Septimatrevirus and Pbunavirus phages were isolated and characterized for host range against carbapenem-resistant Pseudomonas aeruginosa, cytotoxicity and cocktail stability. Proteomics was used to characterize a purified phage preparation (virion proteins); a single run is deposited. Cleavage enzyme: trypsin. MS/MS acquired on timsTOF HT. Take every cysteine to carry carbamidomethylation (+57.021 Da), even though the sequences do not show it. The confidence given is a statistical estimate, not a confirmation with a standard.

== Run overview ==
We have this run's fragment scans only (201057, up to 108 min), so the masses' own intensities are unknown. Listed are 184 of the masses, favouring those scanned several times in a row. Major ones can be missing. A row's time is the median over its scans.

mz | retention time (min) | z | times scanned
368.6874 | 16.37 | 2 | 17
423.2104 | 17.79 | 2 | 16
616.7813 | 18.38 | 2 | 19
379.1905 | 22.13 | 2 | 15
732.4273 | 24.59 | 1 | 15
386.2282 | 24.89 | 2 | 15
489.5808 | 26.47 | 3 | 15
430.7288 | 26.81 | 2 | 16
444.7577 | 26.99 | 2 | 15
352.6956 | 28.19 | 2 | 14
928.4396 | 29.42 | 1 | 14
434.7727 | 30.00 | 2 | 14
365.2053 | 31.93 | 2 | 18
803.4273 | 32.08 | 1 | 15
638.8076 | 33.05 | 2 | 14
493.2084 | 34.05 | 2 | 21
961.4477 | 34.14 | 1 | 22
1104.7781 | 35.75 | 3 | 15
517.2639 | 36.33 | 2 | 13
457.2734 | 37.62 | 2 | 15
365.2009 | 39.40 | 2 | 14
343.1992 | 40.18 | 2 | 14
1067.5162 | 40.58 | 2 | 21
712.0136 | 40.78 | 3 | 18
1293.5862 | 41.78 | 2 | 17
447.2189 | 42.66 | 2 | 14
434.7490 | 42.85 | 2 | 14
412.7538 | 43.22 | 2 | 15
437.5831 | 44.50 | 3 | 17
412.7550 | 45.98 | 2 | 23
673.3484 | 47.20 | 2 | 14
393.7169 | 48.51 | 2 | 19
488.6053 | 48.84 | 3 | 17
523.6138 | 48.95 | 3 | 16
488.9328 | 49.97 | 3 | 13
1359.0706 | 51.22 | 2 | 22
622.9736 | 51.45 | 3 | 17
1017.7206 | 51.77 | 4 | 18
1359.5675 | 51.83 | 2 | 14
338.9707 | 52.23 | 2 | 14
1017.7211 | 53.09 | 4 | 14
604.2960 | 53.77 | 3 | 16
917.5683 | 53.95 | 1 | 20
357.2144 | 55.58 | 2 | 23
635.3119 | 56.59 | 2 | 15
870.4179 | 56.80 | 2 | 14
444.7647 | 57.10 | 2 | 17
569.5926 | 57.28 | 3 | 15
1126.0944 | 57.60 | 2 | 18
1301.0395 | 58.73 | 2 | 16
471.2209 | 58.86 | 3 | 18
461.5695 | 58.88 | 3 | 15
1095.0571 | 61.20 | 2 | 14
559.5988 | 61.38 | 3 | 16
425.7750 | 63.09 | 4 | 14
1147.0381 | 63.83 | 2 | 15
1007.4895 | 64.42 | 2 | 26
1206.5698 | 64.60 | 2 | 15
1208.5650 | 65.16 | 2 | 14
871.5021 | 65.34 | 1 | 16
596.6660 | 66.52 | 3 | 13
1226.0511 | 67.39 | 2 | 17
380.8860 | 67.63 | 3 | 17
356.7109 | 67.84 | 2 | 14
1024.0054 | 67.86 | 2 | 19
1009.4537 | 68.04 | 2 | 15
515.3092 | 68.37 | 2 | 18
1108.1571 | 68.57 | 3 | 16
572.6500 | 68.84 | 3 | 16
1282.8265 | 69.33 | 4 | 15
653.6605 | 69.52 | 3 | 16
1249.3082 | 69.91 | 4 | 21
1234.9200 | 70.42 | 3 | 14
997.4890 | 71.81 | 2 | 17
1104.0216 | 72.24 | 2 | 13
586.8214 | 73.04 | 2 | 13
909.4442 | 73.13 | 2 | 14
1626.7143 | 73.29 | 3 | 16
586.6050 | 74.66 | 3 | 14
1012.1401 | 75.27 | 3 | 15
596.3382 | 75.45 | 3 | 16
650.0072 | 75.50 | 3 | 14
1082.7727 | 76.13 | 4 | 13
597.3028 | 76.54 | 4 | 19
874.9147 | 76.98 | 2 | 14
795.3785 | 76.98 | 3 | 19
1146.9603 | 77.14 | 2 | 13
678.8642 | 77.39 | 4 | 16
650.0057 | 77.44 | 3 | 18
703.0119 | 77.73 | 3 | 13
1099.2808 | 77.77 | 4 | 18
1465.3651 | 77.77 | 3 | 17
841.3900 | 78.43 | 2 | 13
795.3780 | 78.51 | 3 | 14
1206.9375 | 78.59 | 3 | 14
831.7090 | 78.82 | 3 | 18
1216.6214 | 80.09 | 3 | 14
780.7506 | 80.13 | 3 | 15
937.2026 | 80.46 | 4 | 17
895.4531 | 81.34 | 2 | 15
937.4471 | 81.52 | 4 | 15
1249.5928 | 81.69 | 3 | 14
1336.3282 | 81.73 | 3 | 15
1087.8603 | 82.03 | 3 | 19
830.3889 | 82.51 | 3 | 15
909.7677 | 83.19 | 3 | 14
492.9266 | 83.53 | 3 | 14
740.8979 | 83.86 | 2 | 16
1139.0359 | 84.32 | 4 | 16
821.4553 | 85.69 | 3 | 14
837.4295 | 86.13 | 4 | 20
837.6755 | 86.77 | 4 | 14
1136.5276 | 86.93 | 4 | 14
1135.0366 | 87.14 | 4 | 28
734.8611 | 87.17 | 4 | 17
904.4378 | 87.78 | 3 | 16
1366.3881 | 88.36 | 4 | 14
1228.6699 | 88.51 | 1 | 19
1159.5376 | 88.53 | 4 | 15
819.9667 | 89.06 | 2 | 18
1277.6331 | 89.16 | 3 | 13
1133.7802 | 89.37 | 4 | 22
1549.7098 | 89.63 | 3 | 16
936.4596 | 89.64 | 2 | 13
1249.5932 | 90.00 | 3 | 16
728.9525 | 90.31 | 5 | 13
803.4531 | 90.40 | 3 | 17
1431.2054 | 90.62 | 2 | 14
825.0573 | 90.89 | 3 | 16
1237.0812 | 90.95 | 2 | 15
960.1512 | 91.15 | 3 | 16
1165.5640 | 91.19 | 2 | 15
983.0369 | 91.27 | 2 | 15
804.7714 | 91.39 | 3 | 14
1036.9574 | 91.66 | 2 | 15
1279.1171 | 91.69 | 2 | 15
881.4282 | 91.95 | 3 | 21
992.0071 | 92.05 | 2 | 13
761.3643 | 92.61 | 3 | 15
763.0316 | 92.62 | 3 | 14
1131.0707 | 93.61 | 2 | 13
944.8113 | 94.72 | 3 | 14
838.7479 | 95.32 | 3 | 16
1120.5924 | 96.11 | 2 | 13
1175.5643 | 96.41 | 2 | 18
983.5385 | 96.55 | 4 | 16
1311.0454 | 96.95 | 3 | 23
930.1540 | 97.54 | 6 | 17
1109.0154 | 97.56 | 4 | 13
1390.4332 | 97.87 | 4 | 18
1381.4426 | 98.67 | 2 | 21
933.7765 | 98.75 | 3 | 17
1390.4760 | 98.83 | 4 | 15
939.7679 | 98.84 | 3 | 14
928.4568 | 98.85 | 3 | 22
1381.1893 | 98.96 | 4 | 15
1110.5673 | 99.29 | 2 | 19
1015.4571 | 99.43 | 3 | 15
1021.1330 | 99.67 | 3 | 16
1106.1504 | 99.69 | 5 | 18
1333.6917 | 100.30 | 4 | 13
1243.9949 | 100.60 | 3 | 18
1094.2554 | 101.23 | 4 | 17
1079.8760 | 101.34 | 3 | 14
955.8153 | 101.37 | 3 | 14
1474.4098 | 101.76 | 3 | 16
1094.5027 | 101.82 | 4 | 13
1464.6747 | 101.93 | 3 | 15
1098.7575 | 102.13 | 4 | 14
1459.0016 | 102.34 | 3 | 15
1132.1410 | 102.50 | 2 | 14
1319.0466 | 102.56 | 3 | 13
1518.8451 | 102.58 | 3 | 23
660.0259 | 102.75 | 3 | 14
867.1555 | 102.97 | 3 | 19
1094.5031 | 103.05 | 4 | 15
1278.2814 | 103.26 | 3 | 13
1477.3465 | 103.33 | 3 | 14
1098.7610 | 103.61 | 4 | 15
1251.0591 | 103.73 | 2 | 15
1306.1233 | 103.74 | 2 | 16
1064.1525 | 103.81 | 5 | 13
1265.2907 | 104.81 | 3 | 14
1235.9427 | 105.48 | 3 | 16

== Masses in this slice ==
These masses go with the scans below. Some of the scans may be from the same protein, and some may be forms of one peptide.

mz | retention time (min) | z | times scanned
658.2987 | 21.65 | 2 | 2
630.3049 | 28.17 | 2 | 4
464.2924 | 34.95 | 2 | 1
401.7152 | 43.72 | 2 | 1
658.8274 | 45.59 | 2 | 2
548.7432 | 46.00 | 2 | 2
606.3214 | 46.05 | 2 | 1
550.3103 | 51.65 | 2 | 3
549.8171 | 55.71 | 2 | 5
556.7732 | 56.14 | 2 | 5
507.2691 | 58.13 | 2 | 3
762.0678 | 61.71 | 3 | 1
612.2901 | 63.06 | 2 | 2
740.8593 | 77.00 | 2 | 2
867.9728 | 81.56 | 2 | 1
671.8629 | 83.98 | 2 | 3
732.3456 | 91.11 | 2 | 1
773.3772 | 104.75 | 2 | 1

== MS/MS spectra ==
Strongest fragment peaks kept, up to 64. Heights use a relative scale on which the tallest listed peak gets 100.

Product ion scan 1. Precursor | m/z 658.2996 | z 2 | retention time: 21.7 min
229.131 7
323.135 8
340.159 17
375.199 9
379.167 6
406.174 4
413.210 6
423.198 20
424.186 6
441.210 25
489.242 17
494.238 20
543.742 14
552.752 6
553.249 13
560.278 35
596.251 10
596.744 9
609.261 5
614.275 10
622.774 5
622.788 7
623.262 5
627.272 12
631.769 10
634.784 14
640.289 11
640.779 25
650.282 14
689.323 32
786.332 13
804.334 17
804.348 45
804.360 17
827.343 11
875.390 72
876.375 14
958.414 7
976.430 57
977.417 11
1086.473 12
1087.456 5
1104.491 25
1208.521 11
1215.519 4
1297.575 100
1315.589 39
Likeliest peptide: none found

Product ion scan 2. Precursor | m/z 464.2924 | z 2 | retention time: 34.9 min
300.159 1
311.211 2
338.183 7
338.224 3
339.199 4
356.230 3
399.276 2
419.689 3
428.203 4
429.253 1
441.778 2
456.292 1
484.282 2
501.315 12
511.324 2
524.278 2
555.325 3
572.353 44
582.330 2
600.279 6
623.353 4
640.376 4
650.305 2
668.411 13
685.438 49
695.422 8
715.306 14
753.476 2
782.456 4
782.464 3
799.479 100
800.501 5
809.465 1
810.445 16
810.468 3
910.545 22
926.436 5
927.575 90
Likeliest peptide: KNIANVIR, probability 98%
Ion assignments:
300.159 1 ?
311.211 2 ?
338.183 7 ?
338.224 3 ?
339.199 4 ?
356.230 3 b(3)
399.276 2 ?
419.689 3 ?
428.203 4 ?
429.253 1 ?
441.778 2 ?
456.292 1 ?
484.282 2 ?
501.315 12 y(4)
511.324 2 ?
524.278 2 b(5)-NH3
555.325 3 y(5)-NH3
572.353 44 y(5)
582.330 2 ?
600.279 6 ?
623.353 4 b(6)-NH3
640.376 4 b(6)
650.305 2 ?
668.411 13 y(6)-NH3
685.438 49 y(6)
695.422 8 ?
715.306 14 ?
753.476 2 ?
782.456 4 y(7)-NH3
782.464 3 ?
799.479 100 y(7)
800.501 5 ?
809.465 1 ?
810.445 16 ?
810.468 3 ?
910.545 22 ?
926.436 5 ?
927.575 90 precursor

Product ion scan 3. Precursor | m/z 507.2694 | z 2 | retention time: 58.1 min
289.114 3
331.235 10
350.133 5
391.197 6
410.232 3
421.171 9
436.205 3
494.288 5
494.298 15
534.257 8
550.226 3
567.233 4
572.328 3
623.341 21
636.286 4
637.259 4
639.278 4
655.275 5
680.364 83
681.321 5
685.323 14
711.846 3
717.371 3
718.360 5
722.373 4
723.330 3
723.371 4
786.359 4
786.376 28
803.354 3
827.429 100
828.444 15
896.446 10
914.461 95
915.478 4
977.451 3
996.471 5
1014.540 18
Likeliest peptide: VSFGEYALK, probability 99%
Ion assignments:
289.114 3 ?
331.235 10 y(3)
350.133 5 int. GEY
391.197 6 b(4)
410.232 3 ?
421.171 9 int. SFGE
436.205 3 ?
494.288 5 ?
494.298 15 y(4)
534.257 8 ?
550.226 3 ?
567.233 4 ?
572.328 3 ?
623.341 21 y(5)
636.286 4 ?
637.259 4 ?
639.278 4 ?
655.275 5 ?
680.364 83 y(6)
681.321 5 ?
685.323 14 ?
711.846 3 ?
717.371 3 ?
718.360 5 ?
722.373 4 ?
723.330 3 ?
723.371 4 ?
786.359 4 ?
786.376 28 ?
803.354 3 ?
827.429 100 y(7)
828.444 15 ?
896.446 10 y(8)-H2O
914.461 95 y(8)
915.478 4 ?
977.451 3 ?
996.471 5 ?
1014.540 18 ?

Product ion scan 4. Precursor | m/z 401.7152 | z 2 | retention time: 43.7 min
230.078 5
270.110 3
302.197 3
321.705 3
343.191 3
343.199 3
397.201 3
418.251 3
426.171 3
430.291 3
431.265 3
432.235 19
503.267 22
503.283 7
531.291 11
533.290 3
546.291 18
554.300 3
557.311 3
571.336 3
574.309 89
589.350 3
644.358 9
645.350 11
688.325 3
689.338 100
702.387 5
Likeliest peptide: LDAAWAR, probability 95%
Ion assignments:
230.078 5 ?
270.110 3 ?
302.197 3 ?
321.705 3 ?
343.191 3 ?
343.199 3 ?
397.201 3 ?
418.251 3 ?
426.171 3 ?
430.291 3 ?
431.265 3 ?
432.235 19 y(3)
503.267 22 y(4)
503.283 7 ?
531.291 11 ?
533.290 3 ?
546.291 18 ?
554.300 3 ?
557.311 3 ?
571.336 3 ?
574.309 89 y(5)
589.350 3 ?
644.358 9 ?
645.350 11 ?
688.325 3 ?
689.338 100 y(6)
702.387 5 ?

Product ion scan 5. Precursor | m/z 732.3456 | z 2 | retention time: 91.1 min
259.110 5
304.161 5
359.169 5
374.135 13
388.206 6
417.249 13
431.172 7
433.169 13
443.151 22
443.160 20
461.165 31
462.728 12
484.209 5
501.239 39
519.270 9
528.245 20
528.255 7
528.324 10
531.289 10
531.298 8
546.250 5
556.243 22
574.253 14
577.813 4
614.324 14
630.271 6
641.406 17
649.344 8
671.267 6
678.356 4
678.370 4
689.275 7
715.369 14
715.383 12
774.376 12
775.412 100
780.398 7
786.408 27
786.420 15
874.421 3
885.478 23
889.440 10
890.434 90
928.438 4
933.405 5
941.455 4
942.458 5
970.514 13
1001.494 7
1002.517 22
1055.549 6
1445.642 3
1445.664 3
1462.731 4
Likeliest peptide: [Gln->pyro-Glu]-QFDSIDPFNIER, probability 99%
Ion assignments:
259.110 5 b(2)
304.161 5 y(2)
359.169 5 int. PFN
374.135 13 b(3)
388.206 6 y(6)++
417.249 13 y(3)
431.172 7 ?
433.169 13 a(4)
443.151 22 ?
443.160 20 b(4)-H2O
461.165 31 b(4)
462.728 12 ?
484.209 5 ?
501.239 39 ?
519.270 9 ?
528.245 20 ?
528.255 7 ?
528.324 10 ?
531.289 10 y(4)
531.298 8 ?
546.250 5 ?
556.243 22 b(5)-H2O
574.253 14 b(5)
577.813 4 ?
614.324 14 ?
630.271 6 ?
641.406 17 ?
649.344 8 ?
671.267 6 b(6)-H2O
678.356 4 y(5)
678.370 4 ?
689.275 7 b(6)
715.369 14 ?
715.383 12 ?
774.376 12 ?
775.412 100 y(6)
780.398 7 ?
786.408 27 ?
786.420 15 ?
874.421 3 ?
885.478 23 ?
889.440 10 ?
890.434 90 y(7)
928.438 4 ?
933.405 5 b(8)
941.455 4 ?
942.458 5 ?
970.514 13 ?
1001.494 7 ?
1002.517 22 ?
1055.549 6 ?
1445.642 3 ?
1445.664 3 ?
1462.731 4 ?

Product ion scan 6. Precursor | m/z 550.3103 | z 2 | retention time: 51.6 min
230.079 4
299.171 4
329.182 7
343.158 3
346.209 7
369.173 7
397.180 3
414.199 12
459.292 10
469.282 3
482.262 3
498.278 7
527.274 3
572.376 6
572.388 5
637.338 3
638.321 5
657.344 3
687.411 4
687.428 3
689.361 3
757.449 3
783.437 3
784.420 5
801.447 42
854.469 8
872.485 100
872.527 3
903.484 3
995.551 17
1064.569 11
Likeliest peptide: NLAN[Deamidated]NLLQAK, probability 60%; or NLANN[Deamidated]LLQAK, probability 35%
The fragments leave the site open.
Ion assignments for the first candidate:
230.079 4 int. N[Deamidated]N
299.171 4 b(3)
329.182 7 y(3)-NH3
343.158 3 int. N[Deamidated]NL
346.209 7 y(3)
369.173 7 ?
397.180 3 ?
414.199 12 b(4)
459.292 10 y(4)
469.282 3 ?
482.262 3 ?
498.278 7 ?
527.274 3 ?
572.376 6 y(5)
572.388 5 ?
637.338 3 ?
638.321 5 ?
657.344 3 ?
687.411 4 ?
687.428 3 ?
689.361 3 ?
757.449 3 ?
783.437 3 ?
784.420 5 y(7)-NH3
801.447 42 y(7)
854.469 8 ?
872.485 100 y(8)
872.527 3 ?
903.484 3 ?
995.551 17 ?
1064.569 11 ?

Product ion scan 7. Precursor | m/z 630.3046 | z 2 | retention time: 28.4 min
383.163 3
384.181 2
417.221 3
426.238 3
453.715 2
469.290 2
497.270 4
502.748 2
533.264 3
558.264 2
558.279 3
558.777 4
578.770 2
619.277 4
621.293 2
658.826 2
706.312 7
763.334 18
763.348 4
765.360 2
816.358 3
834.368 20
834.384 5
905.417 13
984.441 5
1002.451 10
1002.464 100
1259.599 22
Likeliest peptide: SGLPAAGSSN[Deamidated]NQR, probability 90%
Ion assignments:
383.163 3 ?
384.181 2 ?
417.221 3 y(3)
426.238 3 b(5)
453.715 2 ?
469.290 2 ?
497.270 4 b(6)
502.748 2 ?
533.264 3 ?
558.264 2 ?
558.279 3 y(11)++
558.777 4 y(11)++ isotope
578.770 2 ?
619.277 4 y(5)
621.293 2 precursor-H2O++
658.826 2 ?
706.312 7 y(6)
763.334 18 y(7)
763.348 4 ?
765.360 2 ?
816.358 3 y(8)-H2O
834.368 20 y(8)
834.384 5 ?
905.417 13 y(9)
984.441 5 y(10)-H2O
1002.451 10 ?
1002.464 100 y(10)
1259.599 22 precursor

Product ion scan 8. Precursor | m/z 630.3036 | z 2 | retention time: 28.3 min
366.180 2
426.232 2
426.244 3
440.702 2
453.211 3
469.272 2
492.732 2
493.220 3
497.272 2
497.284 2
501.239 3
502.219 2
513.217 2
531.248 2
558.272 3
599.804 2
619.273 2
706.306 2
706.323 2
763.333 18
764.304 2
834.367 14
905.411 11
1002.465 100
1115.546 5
Likeliest peptide: SGLPAAGSSN[Deamidated]NQR, probability 45%; or SGLPAAGSSNN[Deamidated]QR, probability 40%; or SGLPAAGSSNNQ[Deamidated]R, probability 15%
The fragments leave the site open.
Ion assignments for the first candidate:
366.180 2 ?
426.232 2 b(5)
426.244 3 ?
440.702 2 ?
453.211 3 y(9)++
469.272 2 ?
492.732 2 y(10)-H2O++
493.220 3 y(10)-NH3++
497.272 2 b(6)
497.284 2 ?
501.239 3 ?
502.219 2 ?
513.217 2 ?
531.248 2 ?
558.272 3 y(11)++
599.804 2 ?
619.273 2 y(5)
706.306 2 y(6)
706.323 2 ?
763.333 18 y(7)
764.304 2 ?
834.367 14 y(8)
905.411 11 y(9)
1002.465 100 y(10)
1115.546 5 y(11)

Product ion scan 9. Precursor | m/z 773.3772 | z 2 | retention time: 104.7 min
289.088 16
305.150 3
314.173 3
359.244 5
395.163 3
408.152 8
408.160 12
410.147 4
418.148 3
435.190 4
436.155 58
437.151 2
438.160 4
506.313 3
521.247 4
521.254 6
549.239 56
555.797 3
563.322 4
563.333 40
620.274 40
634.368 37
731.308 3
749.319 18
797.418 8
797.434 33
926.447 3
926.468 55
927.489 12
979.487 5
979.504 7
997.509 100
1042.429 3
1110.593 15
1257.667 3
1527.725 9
Likeliest peptide: [Formyl]-MEFIAEYAGFLAR, probability 90%
Ion assignments:
289.088 16 b(2)
305.150 3 ?
314.173 3 int. IAE
359.244 5 y(3)
395.163 3 ?
408.152 8 ?
408.160 12 a(3)
410.147 4 ?
418.148 3 b(3)-H2O
435.190 4 int. AEYA
436.155 58 b(3)
437.151 2 ?
438.160 4 ?
506.313 3 y(4)
521.247 4 a(4)
521.254 6 ?
549.239 56 b(4)
555.797 3 y(10)++
563.322 4 ?
563.333 40 y(5)
620.274 40 b(5)
634.368 37 y(6)
731.308 3 b(6)-H2O
749.319 18 b(6)
797.418 8 ?
797.434 33 y(7)
926.447 3 ?
926.468 55 y(8)
927.489 12 ?
979.487 5 ?
979.504 7 y(9)-H2O
997.509 100 y(9)
1042.429 3 ?
1110.593 15 y(10)
1257.667 3 y(11)
1527.725 9 ?

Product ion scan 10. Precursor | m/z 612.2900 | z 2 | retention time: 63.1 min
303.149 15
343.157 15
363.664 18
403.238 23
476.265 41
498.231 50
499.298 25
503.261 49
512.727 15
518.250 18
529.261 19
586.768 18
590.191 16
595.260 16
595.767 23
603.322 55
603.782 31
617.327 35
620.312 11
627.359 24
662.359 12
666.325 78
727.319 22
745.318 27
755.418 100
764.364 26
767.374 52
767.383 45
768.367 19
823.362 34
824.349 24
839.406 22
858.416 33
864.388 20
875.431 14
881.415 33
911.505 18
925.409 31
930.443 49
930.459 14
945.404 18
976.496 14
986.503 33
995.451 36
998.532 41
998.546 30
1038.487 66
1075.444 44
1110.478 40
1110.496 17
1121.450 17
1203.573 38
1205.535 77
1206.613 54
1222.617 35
Likeliest peptide: IDNNTYSLHF, probability 99%
Ion assignments:
303.149 15 y(2)
343.157 15 b(3)
363.664 18 ?
403.238 23 ?
476.265 41 ?
498.231 50 y(8)++
499.298 25 ?
503.261 49 y(4)
512.727 15 ?
518.250 18 ?
529.261 19 ?
586.768 18 ?
590.191 16 ?
595.260 16 ?
595.767 23 ?
603.322 55 ?
603.782 31 precursor-NH3++
617.327 35 ?
620.312 11 ?
627.359 24 ?
662.359 12 ?
666.325 78 y(5)
727.319 22 ?
745.318 27 ?
755.418 100 ?
764.364 26 ?
767.374 52 y(6)
767.383 45 ?
768.367 19 ?
823.362 34 ?
824.349 24 ?
839.406 22 ?
858.416 33 ?
864.388 20 y(7)-NH3
875.431 14 ?
881.415 33 y(7)
911.505 18 ?
925.409 31 ?
930.443 49 ?
930.459 14 ?
945.404 18 ?
976.496 14 ?
986.503 33 ?
995.451 36 y(8)
998.532 41 ?
998.546 30 ?
1038.487 66 ?
1075.444 44 ?
1110.478 40 y(9)
1110.496 17 ?
1121.450 17 ?
1203.573 38 ?
1205.535 77 ?
1206.613 54 ?
1222.617 35 ?

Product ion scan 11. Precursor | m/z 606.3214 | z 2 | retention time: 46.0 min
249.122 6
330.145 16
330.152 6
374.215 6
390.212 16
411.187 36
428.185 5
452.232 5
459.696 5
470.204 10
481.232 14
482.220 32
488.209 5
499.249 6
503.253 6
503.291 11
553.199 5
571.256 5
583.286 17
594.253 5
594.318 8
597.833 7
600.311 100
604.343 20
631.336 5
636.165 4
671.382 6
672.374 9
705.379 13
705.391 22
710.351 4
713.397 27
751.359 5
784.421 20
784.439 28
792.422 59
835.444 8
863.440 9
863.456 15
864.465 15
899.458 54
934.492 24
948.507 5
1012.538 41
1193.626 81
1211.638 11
Likeliest peptide: QAIDALPEAQR, probability 99%
Ion assignments:
249.122 6 ?
330.145 16 ?
330.152 6 ?
374.215 6 y(3)
390.212 16 ?
411.187 36 b(4)-NH3
428.185 5 ?
452.232 5 ?
459.696 5 ?
470.204 10 ?
481.232 14 b(5)-H2O
482.220 32 b(5)-NH3
488.209 5 ?
499.249 6 b(5)
503.253 6 y(4)
503.291 11 ?
553.199 5 ?
571.256 5 ?
583.286 17 y(5)-NH3
594.253 5 ?
594.318 8 b(6)-H2O
597.833 7 ?
600.311 100 y(5)
604.343 20 ?
631.336 5 ?
636.165 4 ?
671.382 6 ?
672.374 9 ?
705.379 13 ?
705.391 22 ?
710.351 4 ?
713.397 27 y(6)
751.359 5 ?
784.421 20 ?
784.439 28 y(7)
792.422 59 ?
835.444 8 ?
863.440 9 ?
863.456 15 ?
864.465 15 ?
899.458 54 y(8)
934.492 24 ?
948.507 5 ?
1012.538 41 y(9)
1193.626 81 ?
1211.638 11 precursor
Looks chimeric with: EFAASTTLSAGR, charge 2, m/z 605.81; its peaks: 390.212 = y(4), 503.291 = y(5), 604.343 = y(6), 705.391 = y(7), 792.422 = y(8), 863.456 = y(9), 934.492 = y(10)

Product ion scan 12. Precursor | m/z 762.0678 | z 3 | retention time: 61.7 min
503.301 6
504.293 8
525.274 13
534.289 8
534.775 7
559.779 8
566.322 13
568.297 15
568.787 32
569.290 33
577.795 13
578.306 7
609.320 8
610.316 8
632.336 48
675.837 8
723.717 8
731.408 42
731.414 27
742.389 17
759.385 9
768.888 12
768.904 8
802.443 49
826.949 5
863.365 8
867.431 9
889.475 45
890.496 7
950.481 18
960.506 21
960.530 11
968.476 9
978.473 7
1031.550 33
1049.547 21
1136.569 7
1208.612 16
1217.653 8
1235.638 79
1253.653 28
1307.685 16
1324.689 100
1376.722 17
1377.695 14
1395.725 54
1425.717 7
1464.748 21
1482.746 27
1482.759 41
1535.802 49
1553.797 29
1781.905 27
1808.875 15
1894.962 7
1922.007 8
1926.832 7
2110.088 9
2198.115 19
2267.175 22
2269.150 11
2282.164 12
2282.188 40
Likeliest peptide: REPSVSGPGTVSVAASAVELNTR, probability 99%
Ion assignments:
503.301 6 y(4)
504.293 8 ?
525.274 13 b(11)-H2O++
534.289 8 ?
534.775 7 ?
559.779 8 ?
566.322 13 ?
568.297 15 ?
568.787 32 b(12)-H2O++
569.290 33 b(12)-H2O++ isotope
577.795 13 b(12)++
578.306 7 ?
609.320 8 ?
610.316 8 ?
632.336 48 y(5)
675.837 8 ?
723.717 8 ?
731.408 42 y(6)
731.414 27 ?
742.389 17 ?
759.385 9 ?
768.888 12 b(17)-NH3++
768.904 8 ?
802.443 49 y(7)
826.949 5 ?
863.365 8 ?
867.431 9 b(9)
889.475 45 y(8)
890.496 7 ?
950.481 18 b(10)-H2O
960.506 21 y(9)
960.530 11 ?
968.476 9 b(10)
978.473 7 ?
1031.550 33 y(10)
1049.547 21 b(11)-H2O
1136.569 7 b(12)-H2O
1208.612 16 ?
1217.653 8 y(12)
1235.638 79 b(13)-H2O
1253.653 28 b(13)
1307.685 16 ?
1324.689 100 b(14)
1376.722 17 ?
1377.695 14 ?
1395.725 54 b(15)
1425.717 7 ?
1464.748 21 b(16)-H2O
1482.746 27 ?
1482.759 41 b(16)
1535.802 49 b(17)-H2O
1553.797 29 b(17)
1781.905 27 b(19)
1808.875 15 ?
1894.962 7 ?
1922.007 8 ?
1926.832 7 ?
2110.088 9 b(22)
2198.115 19 ?
2267.175 22 ?
2269.150 11 ?
2282.164 12 ?
2282.188 40 ?

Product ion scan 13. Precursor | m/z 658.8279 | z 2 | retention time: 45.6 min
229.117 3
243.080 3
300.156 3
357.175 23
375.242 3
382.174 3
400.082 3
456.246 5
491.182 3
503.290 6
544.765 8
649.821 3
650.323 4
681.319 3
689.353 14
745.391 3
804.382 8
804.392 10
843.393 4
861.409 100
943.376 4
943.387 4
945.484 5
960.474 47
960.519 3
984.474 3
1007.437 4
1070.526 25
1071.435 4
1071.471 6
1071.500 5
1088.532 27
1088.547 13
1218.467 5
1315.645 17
Likeliest peptide: DIQVGDGEQSLR, probability 99%
Ion assignments:
229.117 3 b(2)
243.080 3 ?
300.156 3 ?
357.175 23 b(3)
375.242 3 y(3)
382.174 3 ?
400.082 3 ?
456.246 5 b(4)
491.182 3 ?
503.290 6 y(4)
544.765 8 y(10)++
649.821 3 precursor-H2O++
650.323 4 precursor-NH3++
681.319 3 ?
689.353 14 y(6)
745.391 3 ?
804.382 8 y(7)
804.392 10 ?
843.393 4 y(8)-H2O
861.409 100 y(8)
943.376 4 ?
943.387 4 ?
945.484 5 ?
960.474 47 y(9)
960.519 3 ?
984.474 3 ?
1007.437 4 ?
1070.526 25 y(10)-H2O
1071.435 4 ?
1071.471 6 ?
1071.500 5 y(10)-NH3
1088.532 27 y(10)
1088.547 13 ?
1218.467 5 ?
1315.645 17 ?

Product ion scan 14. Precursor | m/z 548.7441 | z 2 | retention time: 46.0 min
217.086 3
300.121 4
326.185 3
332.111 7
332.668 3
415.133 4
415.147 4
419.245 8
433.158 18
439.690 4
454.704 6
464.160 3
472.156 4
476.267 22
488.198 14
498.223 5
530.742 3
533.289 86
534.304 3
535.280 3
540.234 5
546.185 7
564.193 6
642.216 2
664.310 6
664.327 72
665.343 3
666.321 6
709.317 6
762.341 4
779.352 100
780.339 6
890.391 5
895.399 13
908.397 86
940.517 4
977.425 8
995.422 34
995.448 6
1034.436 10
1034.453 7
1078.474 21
Likeliest peptide: TSEDMGGMLR, probability 99%
Ion assignments:
217.086 3 ?
300.121 4 b(3)-H2O
326.185 3 ?
332.111 7 int. SED
332.668 3 y(6)++
415.133 4 ?
415.147 4 b(4)-H2O
419.245 8 y(3)
433.158 18 b(4)
439.690 4 ?
454.704 6 y(8)++
464.160 3 ?
472.156 4 ?
476.267 22 y(4)
488.198 14 ?
498.223 5 y(9)++
530.742 3 ?
533.289 86 y(5)
534.304 3 ?
535.280 3 ?
540.234 5 precursor-NH3++
546.185 7 b(5)-H2O
564.193 6 b(5)
642.216 2 ?
664.310 6 ?
664.327 72 y(6)
665.343 3 ?
666.321 6 ?
709.317 6 ?
762.341 4 ?
779.352 100 y(7)
780.339 6 ?
890.391 5 y(8)-H2O
895.399 13 ?
908.397 86 y(8)
940.517 4 ?
977.425 8 y(9)-H2O
995.422 34 y(9)
995.448 6 ?
1034.436 10 ?
1034.453 7 ?
1078.474 21 ?

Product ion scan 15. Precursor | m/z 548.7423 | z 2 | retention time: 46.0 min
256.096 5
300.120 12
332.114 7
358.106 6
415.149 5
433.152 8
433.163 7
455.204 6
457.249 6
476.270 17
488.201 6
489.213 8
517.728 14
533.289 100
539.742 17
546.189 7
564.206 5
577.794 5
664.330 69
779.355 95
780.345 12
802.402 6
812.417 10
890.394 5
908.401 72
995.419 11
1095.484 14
Same precursor as scan 14 and at about the same time. Recurring here: that scan's b(4), b(5), y(4), y(5), y(6), y(7), y(8) and y(9).
Likeliest peptide: TSEDMGGMLR, probability 99%
Ion assignments:
256.096 5 ?
300.120 12 b(3)-H2O
332.114 7 ?
358.106 6 ?
415.149 5 b(4)-H2O
433.152 8 b(4)
433.163 7 ?
455.204 6 ?
457.249 6 ?
476.270 17 y(4)
488.201 6 ?
489.213 8 y(9)-H2O++
517.728 14 ?
533.289 100 y(5)
539.742 17 precursor-H2O++
546.189 7 b(5)-H2O
564.206 5 b(5)
577.794 5 ?
664.330 69 y(6)
779.355 95 y(7)
780.345 12 ?
802.402 6 ?
812.417 10 ?
890.394 5 y(8)-H2O
908.401 72 y(8)
995.419 11 y(9)
1095.484 14 ?

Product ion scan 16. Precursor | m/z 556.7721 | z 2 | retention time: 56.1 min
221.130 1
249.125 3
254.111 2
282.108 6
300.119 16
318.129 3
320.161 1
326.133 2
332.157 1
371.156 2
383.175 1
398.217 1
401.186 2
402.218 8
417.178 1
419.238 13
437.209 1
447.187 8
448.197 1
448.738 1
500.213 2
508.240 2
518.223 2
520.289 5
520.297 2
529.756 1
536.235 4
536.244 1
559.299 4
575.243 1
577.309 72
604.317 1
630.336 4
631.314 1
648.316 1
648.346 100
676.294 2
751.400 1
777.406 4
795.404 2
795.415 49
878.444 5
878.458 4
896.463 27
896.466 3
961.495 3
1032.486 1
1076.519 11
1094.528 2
Likeliest peptide: DTTFAGTPFR, probability 99%
Ion assignments:
221.130 1 int. TF-CO
249.125 3 int. TF
254.111 2 ?
282.108 6 ?
300.119 16 b(3)-H2O
318.129 3 b(3)
320.161 1 int. TFA
326.133 2 ?
332.157 1 ?
371.156 2 ?
383.175 1 ?
398.217 1 ?
401.186 2 ?
402.218 8 y(3)-NH3
417.178 1 ?
419.238 13 y(3)
437.209 1 ?
447.187 8 b(4)-H2O
448.197 1 ?
448.738 1 y(8)++
500.213 2 ?
508.240 2 a(5)
518.223 2 b(5)-H2O
520.289 5 y(4)
520.297 2 ?
529.756 1 ?
536.235 4 b(5)
536.244 1 ?
559.299 4 y(5)-H2O
575.243 1 b(6)-H2O
577.309 72 y(5)
604.317 1 ?
630.336 4 y(6)-H2O
631.314 1 y(6)-NH3
648.316 1 ?
648.346 100 y(6)
676.294 2 b(7)-H2O
751.400 1 ?
777.406 4 y(7)-H2O
795.404 2 ?
795.415 49 y(7)
878.444 5 ?
878.458 4 y(8)-H2O
896.463 27 y(8)
896.466 3 ?
961.495 3 ?
1032.486 1 ?
1076.519 11 ?
1094.528 2 ?

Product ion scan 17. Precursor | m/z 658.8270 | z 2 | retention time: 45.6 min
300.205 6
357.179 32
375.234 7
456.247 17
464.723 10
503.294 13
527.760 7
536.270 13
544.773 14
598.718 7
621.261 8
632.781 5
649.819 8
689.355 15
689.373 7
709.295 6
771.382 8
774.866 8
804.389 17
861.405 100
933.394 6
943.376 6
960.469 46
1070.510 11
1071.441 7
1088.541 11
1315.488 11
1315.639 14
The same precursor as scan 13 and at about the same time. The peaks in common include scan 13's y(3), y(4), y(6), y(7), y(8), y(9), y(10) and y(10)++.
Likeliest peptide: DIQVGDGEQSLR, probability 99%
Ion assignments:
300.205 6 ?
357.179 32 b(3)
375.234 7 y(3)
456.247 17 b(4)
464.723 10 ?
503.294 13 y(4)
527.760 7 ?
536.270 13 ?
544.773 14 y(10)++
598.718 7 ?
621.261 8 ?
632.781 5 ?
649.819 8 precursor-H2O++
689.355 15 y(6)
689.373 7 ?
709.295 6 ?
771.382 8 ?
774.866 8 ?
804.389 17 y(7)
861.405 100 y(8)
933.394 6 ?
943.376 6 ?
960.469 46 y(9)
1070.510 11 y(10)-H2O
1071.441 7 ?
1088.541 11 y(10)
1315.488 11 ?
1315.639 14 ?

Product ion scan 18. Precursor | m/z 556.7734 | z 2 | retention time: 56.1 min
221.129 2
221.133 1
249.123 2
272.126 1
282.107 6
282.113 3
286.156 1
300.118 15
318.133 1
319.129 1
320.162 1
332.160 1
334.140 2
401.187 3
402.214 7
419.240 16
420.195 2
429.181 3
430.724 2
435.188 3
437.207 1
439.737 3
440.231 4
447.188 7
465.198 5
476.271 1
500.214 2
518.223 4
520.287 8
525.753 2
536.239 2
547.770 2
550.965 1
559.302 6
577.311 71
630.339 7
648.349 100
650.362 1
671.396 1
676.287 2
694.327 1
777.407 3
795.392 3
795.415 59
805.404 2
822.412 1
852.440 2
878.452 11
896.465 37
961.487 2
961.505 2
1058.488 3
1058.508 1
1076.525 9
Same precursor as scan 16 and at about the same time. Recurring here: scan 16's b(3), b(5), y(3), y(4), y(5), y(6), y(7) and y(8).
Likeliest peptide: DTTFAGTPFR, probability 99%
Ion assignments:
221.129 2 int. TF-CO
221.133 1 ?
249.123 2 int. TF
272.126 1 ?
282.107 6 ?
282.113 3 ?
286.156 1 ?
300.118 15 b(3)-H2O
318.133 1 b(3)
319.129 1 ?
320.162 1 int. TFA
332.160 1 ?
334.140 2 ?
401.187 3 ?
402.214 7 y(3)-NH3
419.240 16 y(3)
420.195 2 ?
429.181 3 ?
430.724 2 ?
435.188 3 ?
437.207 1 a(4)
439.737 3 y(8)-H2O++
440.231 4 ?
447.188 7 b(4)-H2O
465.198 5 b(4)
476.271 1 ?
500.214 2 ?
518.223 4 b(5)-H2O
520.287 8 y(4)
525.753 2 ?
536.239 2 b(5)
547.770 2 precursor-H2O++
550.965 1 ?
559.302 6 y(5)-H2O
577.311 71 y(5)
630.339 7 y(6)-H2O
648.349 100 y(6)
650.362 1 ?
671.396 1 ?
676.287 2 b(7)-H2O
694.327 1 ?
777.407 3 y(7)-H2O
795.392 3 ?
795.415 59 y(7)
805.404 2 ?
822.412 1 ?
852.440 2 ?
878.452 11 y(8)-H2O
896.465 37 y(8)
961.487 2 ?
961.505 2 ?
1058.488 3 ?
1058.508 1 ?
1076.525 9 ?

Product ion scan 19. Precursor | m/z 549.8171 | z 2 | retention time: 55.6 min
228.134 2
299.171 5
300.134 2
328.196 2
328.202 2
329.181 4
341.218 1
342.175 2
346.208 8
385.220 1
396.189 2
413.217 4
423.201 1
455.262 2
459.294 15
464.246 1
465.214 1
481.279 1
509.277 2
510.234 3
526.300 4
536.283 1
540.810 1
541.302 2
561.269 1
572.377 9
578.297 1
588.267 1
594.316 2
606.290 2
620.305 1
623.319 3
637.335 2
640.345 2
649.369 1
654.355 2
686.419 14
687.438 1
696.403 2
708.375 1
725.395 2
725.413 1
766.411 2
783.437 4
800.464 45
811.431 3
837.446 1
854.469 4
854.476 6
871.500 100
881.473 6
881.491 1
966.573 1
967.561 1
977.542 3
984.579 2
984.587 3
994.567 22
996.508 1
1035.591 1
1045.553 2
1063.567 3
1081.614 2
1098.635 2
Likeliest peptide: NLANNLLQAK, probability 99%
Ion assignments:
228.134 2 b(2)
299.171 5 b(3)
300.134 2 ?
328.196 2 y(3)-H2O
328.202 2 ?
329.181 4 y(3)-NH3
341.218 1 int. NLL
342.175 2 int. NNL
346.208 8 y(3)
385.220 1 a(4)
396.189 2 b(4)-NH3
413.217 4 b(4)
423.201 1 ?
455.262 2 int. NNLL
459.294 15 y(4)
464.246 1 ?
465.214 1 ?
481.279 1 ?
509.277 2 ?
510.234 3 b(5)-NH3
526.300 4 ?
536.283 1 ?
540.810 1 precursor-H2O++
541.302 2 precursor-NH3++
561.269 1 ?
572.377 9 y(5)
578.297 1 ?
588.267 1 ?
594.316 2 ?
606.290 2 ?
620.305 1 ?
623.319 3 b(6)-NH3
637.335 2 ?
640.345 2 b(6)
649.369 1 ?
654.355 2 ?
686.419 14 y(6)
687.438 1 ?
696.403 2 ?
708.375 1 ?
725.395 2 ?
725.413 1 ?
766.411 2 ?
783.437 4 y(7)-NH3
800.464 45 y(7)
811.431 3 ?
837.446 1 ?
854.469 4 ?
854.476 6 y(8)-NH3
871.500 100 y(8)
881.473 6 ?
881.491 1 b(8)
966.573 1 ?
967.561 1 y(9)-NH3
977.542 3 ?
984.579 2 ?
984.587 3 y(9)
994.567 22 ?
996.508 1 ?
1035.591 1 ?
1045.553 2 ?
1063.567 3 ?
1081.614 2 ?
1098.635 2 ?

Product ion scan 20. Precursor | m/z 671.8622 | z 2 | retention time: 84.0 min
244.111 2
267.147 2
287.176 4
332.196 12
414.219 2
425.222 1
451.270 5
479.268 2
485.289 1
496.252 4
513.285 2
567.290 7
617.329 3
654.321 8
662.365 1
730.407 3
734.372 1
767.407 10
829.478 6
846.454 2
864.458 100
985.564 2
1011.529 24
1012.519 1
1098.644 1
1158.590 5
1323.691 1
Likeliest peptide: LAFFPLSAASYR, probability 99%
Ion assignments:
244.111 2 ?
267.147 2 ?
287.176 4 ?
332.196 12 b(3)
414.219 2 ?
425.222 1 ?
451.270 5 a(4)
479.268 2 b(4)
485.289 1 ?
496.252 4 y(4)
513.285 2 ?
567.290 7 y(5)
617.329 3 ?
654.321 8 y(6)
662.365 1 ?
730.407 3 ?
734.372 1 ?
767.407 10 y(7)
829.478 6 ?
846.454 2 y(8)-H2O
864.458 100 y(8)
985.564 2 ?
1011.529 24 y(9)
1012.519 1 ?
1098.644 1 ?
1158.590 5 y(10)
1323.691 1 ?
Looks chimeric with: GWLGVVIQEVNK, charge 2, m/z 671.38; its peaks: 513.285 = b(5), 617.329 = y(5), 730.407 = y(6), 829.478 = y(7), 985.564 = y(9)

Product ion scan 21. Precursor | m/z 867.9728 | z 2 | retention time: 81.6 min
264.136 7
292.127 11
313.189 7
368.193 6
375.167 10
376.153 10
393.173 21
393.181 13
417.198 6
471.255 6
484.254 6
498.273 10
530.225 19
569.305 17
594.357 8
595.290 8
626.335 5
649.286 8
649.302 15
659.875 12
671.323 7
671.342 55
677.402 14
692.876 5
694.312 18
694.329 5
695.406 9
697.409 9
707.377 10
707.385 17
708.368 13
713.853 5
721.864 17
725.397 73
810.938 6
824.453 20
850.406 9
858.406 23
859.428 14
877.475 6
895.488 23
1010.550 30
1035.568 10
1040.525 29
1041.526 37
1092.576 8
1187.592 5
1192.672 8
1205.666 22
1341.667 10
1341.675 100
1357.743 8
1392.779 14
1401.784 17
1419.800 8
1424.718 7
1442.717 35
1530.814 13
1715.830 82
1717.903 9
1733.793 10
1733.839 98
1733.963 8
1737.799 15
Likeliest peptide: GALQQAGVPNVGLITEAP, probability 99%
Ion assignments:
264.136 7 ?
292.127 11 ?
313.189 7 int. ALQ
368.193 6 int. GVPN
375.167 10 ?
376.153 10 ?
393.173 21 ?
393.181 13 ?
417.198 6 y(4)
471.255 6 ?
484.254 6 ?
498.273 10 b(5)
530.225 19 ?
569.305 17 b(6)
594.357 8 ?
595.290 8 ?
626.335 5 b(7)
649.286 8 ?
649.302 15 ?
659.875 12 ?
671.323 7 ?
671.342 55 ?
677.402 14 ?
692.876 5 ?
694.312 18 ?
694.329 5 ?
695.406 9 ?
697.409 9 ?
707.377 10 ?
707.385 17 b(8)-H2O
708.368 13 b(8)-NH3
713.853 5 ?
721.864 17 ?
725.397 73 b(8)
810.938 6 ?
824.453 20 ?
850.406 9 ?
858.406 23 ?
859.428 14 ?
877.475 6 ?
895.488 23 y(9)-H2O
1010.550 30 y(10)
1035.568 10 b(11)
1040.525 29 ?
1041.526 37 ?
1092.576 8 b(12)
1187.592 5 ?
1192.672 8 ?
1205.666 22 b(13)
1341.667 10 ?
1341.675 100 ?
1357.743 8 ?
1392.779 14 ?
1401.784 17 b(15)-H2O
1419.800 8 b(15)
1424.718 7 ?
1442.717 35 ?
1530.814 13 b(16)-H2O
1715.830 82 ?
1717.903 9 ?
1733.793 10 ?
1733.839 98 ?
1733.963 8 ?
1737.799 15 ?

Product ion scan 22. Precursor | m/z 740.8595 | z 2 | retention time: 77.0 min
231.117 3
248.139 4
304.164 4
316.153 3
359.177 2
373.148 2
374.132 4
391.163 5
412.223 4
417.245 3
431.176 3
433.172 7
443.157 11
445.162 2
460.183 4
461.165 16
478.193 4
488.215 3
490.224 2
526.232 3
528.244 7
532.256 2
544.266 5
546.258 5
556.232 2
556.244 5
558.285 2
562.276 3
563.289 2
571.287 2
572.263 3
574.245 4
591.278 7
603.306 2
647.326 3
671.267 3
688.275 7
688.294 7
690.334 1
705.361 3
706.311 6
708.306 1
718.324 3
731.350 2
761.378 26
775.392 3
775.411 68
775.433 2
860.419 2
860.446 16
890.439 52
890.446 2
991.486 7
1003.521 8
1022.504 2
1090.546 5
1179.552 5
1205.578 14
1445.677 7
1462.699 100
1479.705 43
Compared with scan 5, this peptide measures about 17.03 Da heavier. Recurring here: that scan's y(2), y(3), y(6) and y(7). Moved by the same mass: scan 5's b(3) to 391.163, b(4) to 478.193, b(5) to 591.278, b(6) to 706.311.
Likeliest peptide: QFDSIDPFNIER, probability 99%
Ion assignments:
231.117 3 ?
248.139 4 a(2)
304.164 4 y(2)
316.153 3 int. DSI
359.177 2 ?
373.148 2 b(3)-H2O
374.132 4 b(3)-NH3
391.163 5 b(3)
412.223 4 ?
417.245 3 y(3)
431.176 3 int. DSID
433.172 7 ?
443.157 11 ?
445.162 2 ?
460.183 4 b(4)-H2O
461.165 16 b(4)-NH3
478.193 4 b(4)
488.215 3 ?
490.224 2 ?
526.232 3 ?
528.244 7 ?
532.256 2 ?
544.266 5 ?
546.258 5 ?
556.232 2 ?
556.244 5 ?
558.285 2 ?
562.276 3 ?
563.289 2 ?
571.287 2 ?
572.263 3 ?
574.245 4 b(5)-NH3
591.278 7 b(5)
603.306 2 ?
647.326 3 ?
671.267 3 ?
688.275 7 ?
688.294 7 b(6)-H2O
690.334 1 ?
705.361 3 ?
706.311 6 b(6)
708.306 1 ?
718.324 3 ?
731.350 2 ?
761.378 26 ?
775.392 3 ?
775.411 68 y(6)
775.433 2 ?
860.419 2 ?
860.446 16 ?
890.439 52 y(7)
890.446 2 ?
991.486 7 ?
1003.521 8 y(8)
1022.504 2 ?
1090.546 5 y(9)
1179.552 5 ?
1205.578 14 y(10)
1445.677 7 ?
1462.699 100 ?
1479.705 43 ?
Looks chimeric with: GELGMMVGTLEEGR, charge 2, m/z 739.85; its peaks: 488.215 = b(5), 490.224 = y(4), 603.306 = y(5), 718.324 = b(7), 761.378 = y(7), 860.446 = y(8), 991.486 = y(9), 1179.552 = y(11)

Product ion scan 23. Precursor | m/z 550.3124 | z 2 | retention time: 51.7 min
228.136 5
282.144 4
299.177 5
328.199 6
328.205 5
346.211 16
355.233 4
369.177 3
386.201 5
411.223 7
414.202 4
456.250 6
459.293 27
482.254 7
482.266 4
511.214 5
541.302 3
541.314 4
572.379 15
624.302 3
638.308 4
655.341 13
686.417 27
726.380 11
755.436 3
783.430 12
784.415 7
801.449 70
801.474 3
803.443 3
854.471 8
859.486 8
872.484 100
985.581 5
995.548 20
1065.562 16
Compared with scan 19, the neutral mass is about 0.99 Da heavier. Shared peaks include scan 19's b(2), b(3), y(3), y(4), y(5) and y(6). Moved by the same mass: scan 19's b(4) to 414.202, y(7) to 801.449, y(8) to 872.484, y(9) to 985.581.
Likeliest peptide: NLAN[Deamidated]NLLQAK, probability 98%
Ion assignments:
228.136 5 b(2)
282.144 4 b(3)-NH3
299.177 5 b(3)
328.199 6 y(3)-H2O
328.205 5 ?
346.211 16 y(3)
355.233 4 ?
369.177 3 ?
386.201 5 ?
411.223 7 ?
414.202 4 b(4)
456.250 6 int. N[Deamidated]NLL
459.293 27 y(4)
482.254 7 ?
482.266 4 ?
511.214 5 b(5)-NH3
541.302 3 precursor-H2O++
541.314 4 ?
572.379 15 y(5)
624.302 3 b(6)-NH3
638.308 4 ?
655.341 13 ?
686.417 27 y(6)
726.380 11 ?
755.436 3 ?
783.430 12 ?
784.415 7 y(7)-NH3
801.449 70 y(7)
801.474 3 ?
803.443 3 ?
854.471 8 ?
859.486 8 ?
872.484 100 y(8)
985.581 5 y(9)
995.548 20 ?
1065.562 16 ?

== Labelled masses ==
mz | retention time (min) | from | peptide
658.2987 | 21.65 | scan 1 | no label
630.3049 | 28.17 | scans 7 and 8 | SGLPAAGSSN[Deamidated]NQR
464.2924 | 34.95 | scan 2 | KNIANVIR
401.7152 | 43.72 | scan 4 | LDAAWAR
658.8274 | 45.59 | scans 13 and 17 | DIQVGDGEQSLR
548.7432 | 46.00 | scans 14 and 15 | TSEDMGGMLR
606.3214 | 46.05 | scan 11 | QAIDALPEAQR
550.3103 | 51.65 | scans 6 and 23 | NLAN[Deamidated]NLLQAK
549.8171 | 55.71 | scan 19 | NLANNLLQAK
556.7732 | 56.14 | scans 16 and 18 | DTTFAGTPFR
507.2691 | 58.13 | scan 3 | VSFGEYALK
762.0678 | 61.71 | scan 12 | REPSVSGPGTVSVAASAVELNTR
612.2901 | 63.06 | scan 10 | IDNNTYSLHF
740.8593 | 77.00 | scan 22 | QFDSIDPFNIER
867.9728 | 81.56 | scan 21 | GALQQAGVPNVGLITEAP
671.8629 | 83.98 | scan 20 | LAFFPLSAASYR
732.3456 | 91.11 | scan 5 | [Gln->pyro-Glu]-QFDSIDPFNIER
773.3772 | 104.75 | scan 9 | [Formyl]-MEFIAEYAGFLAR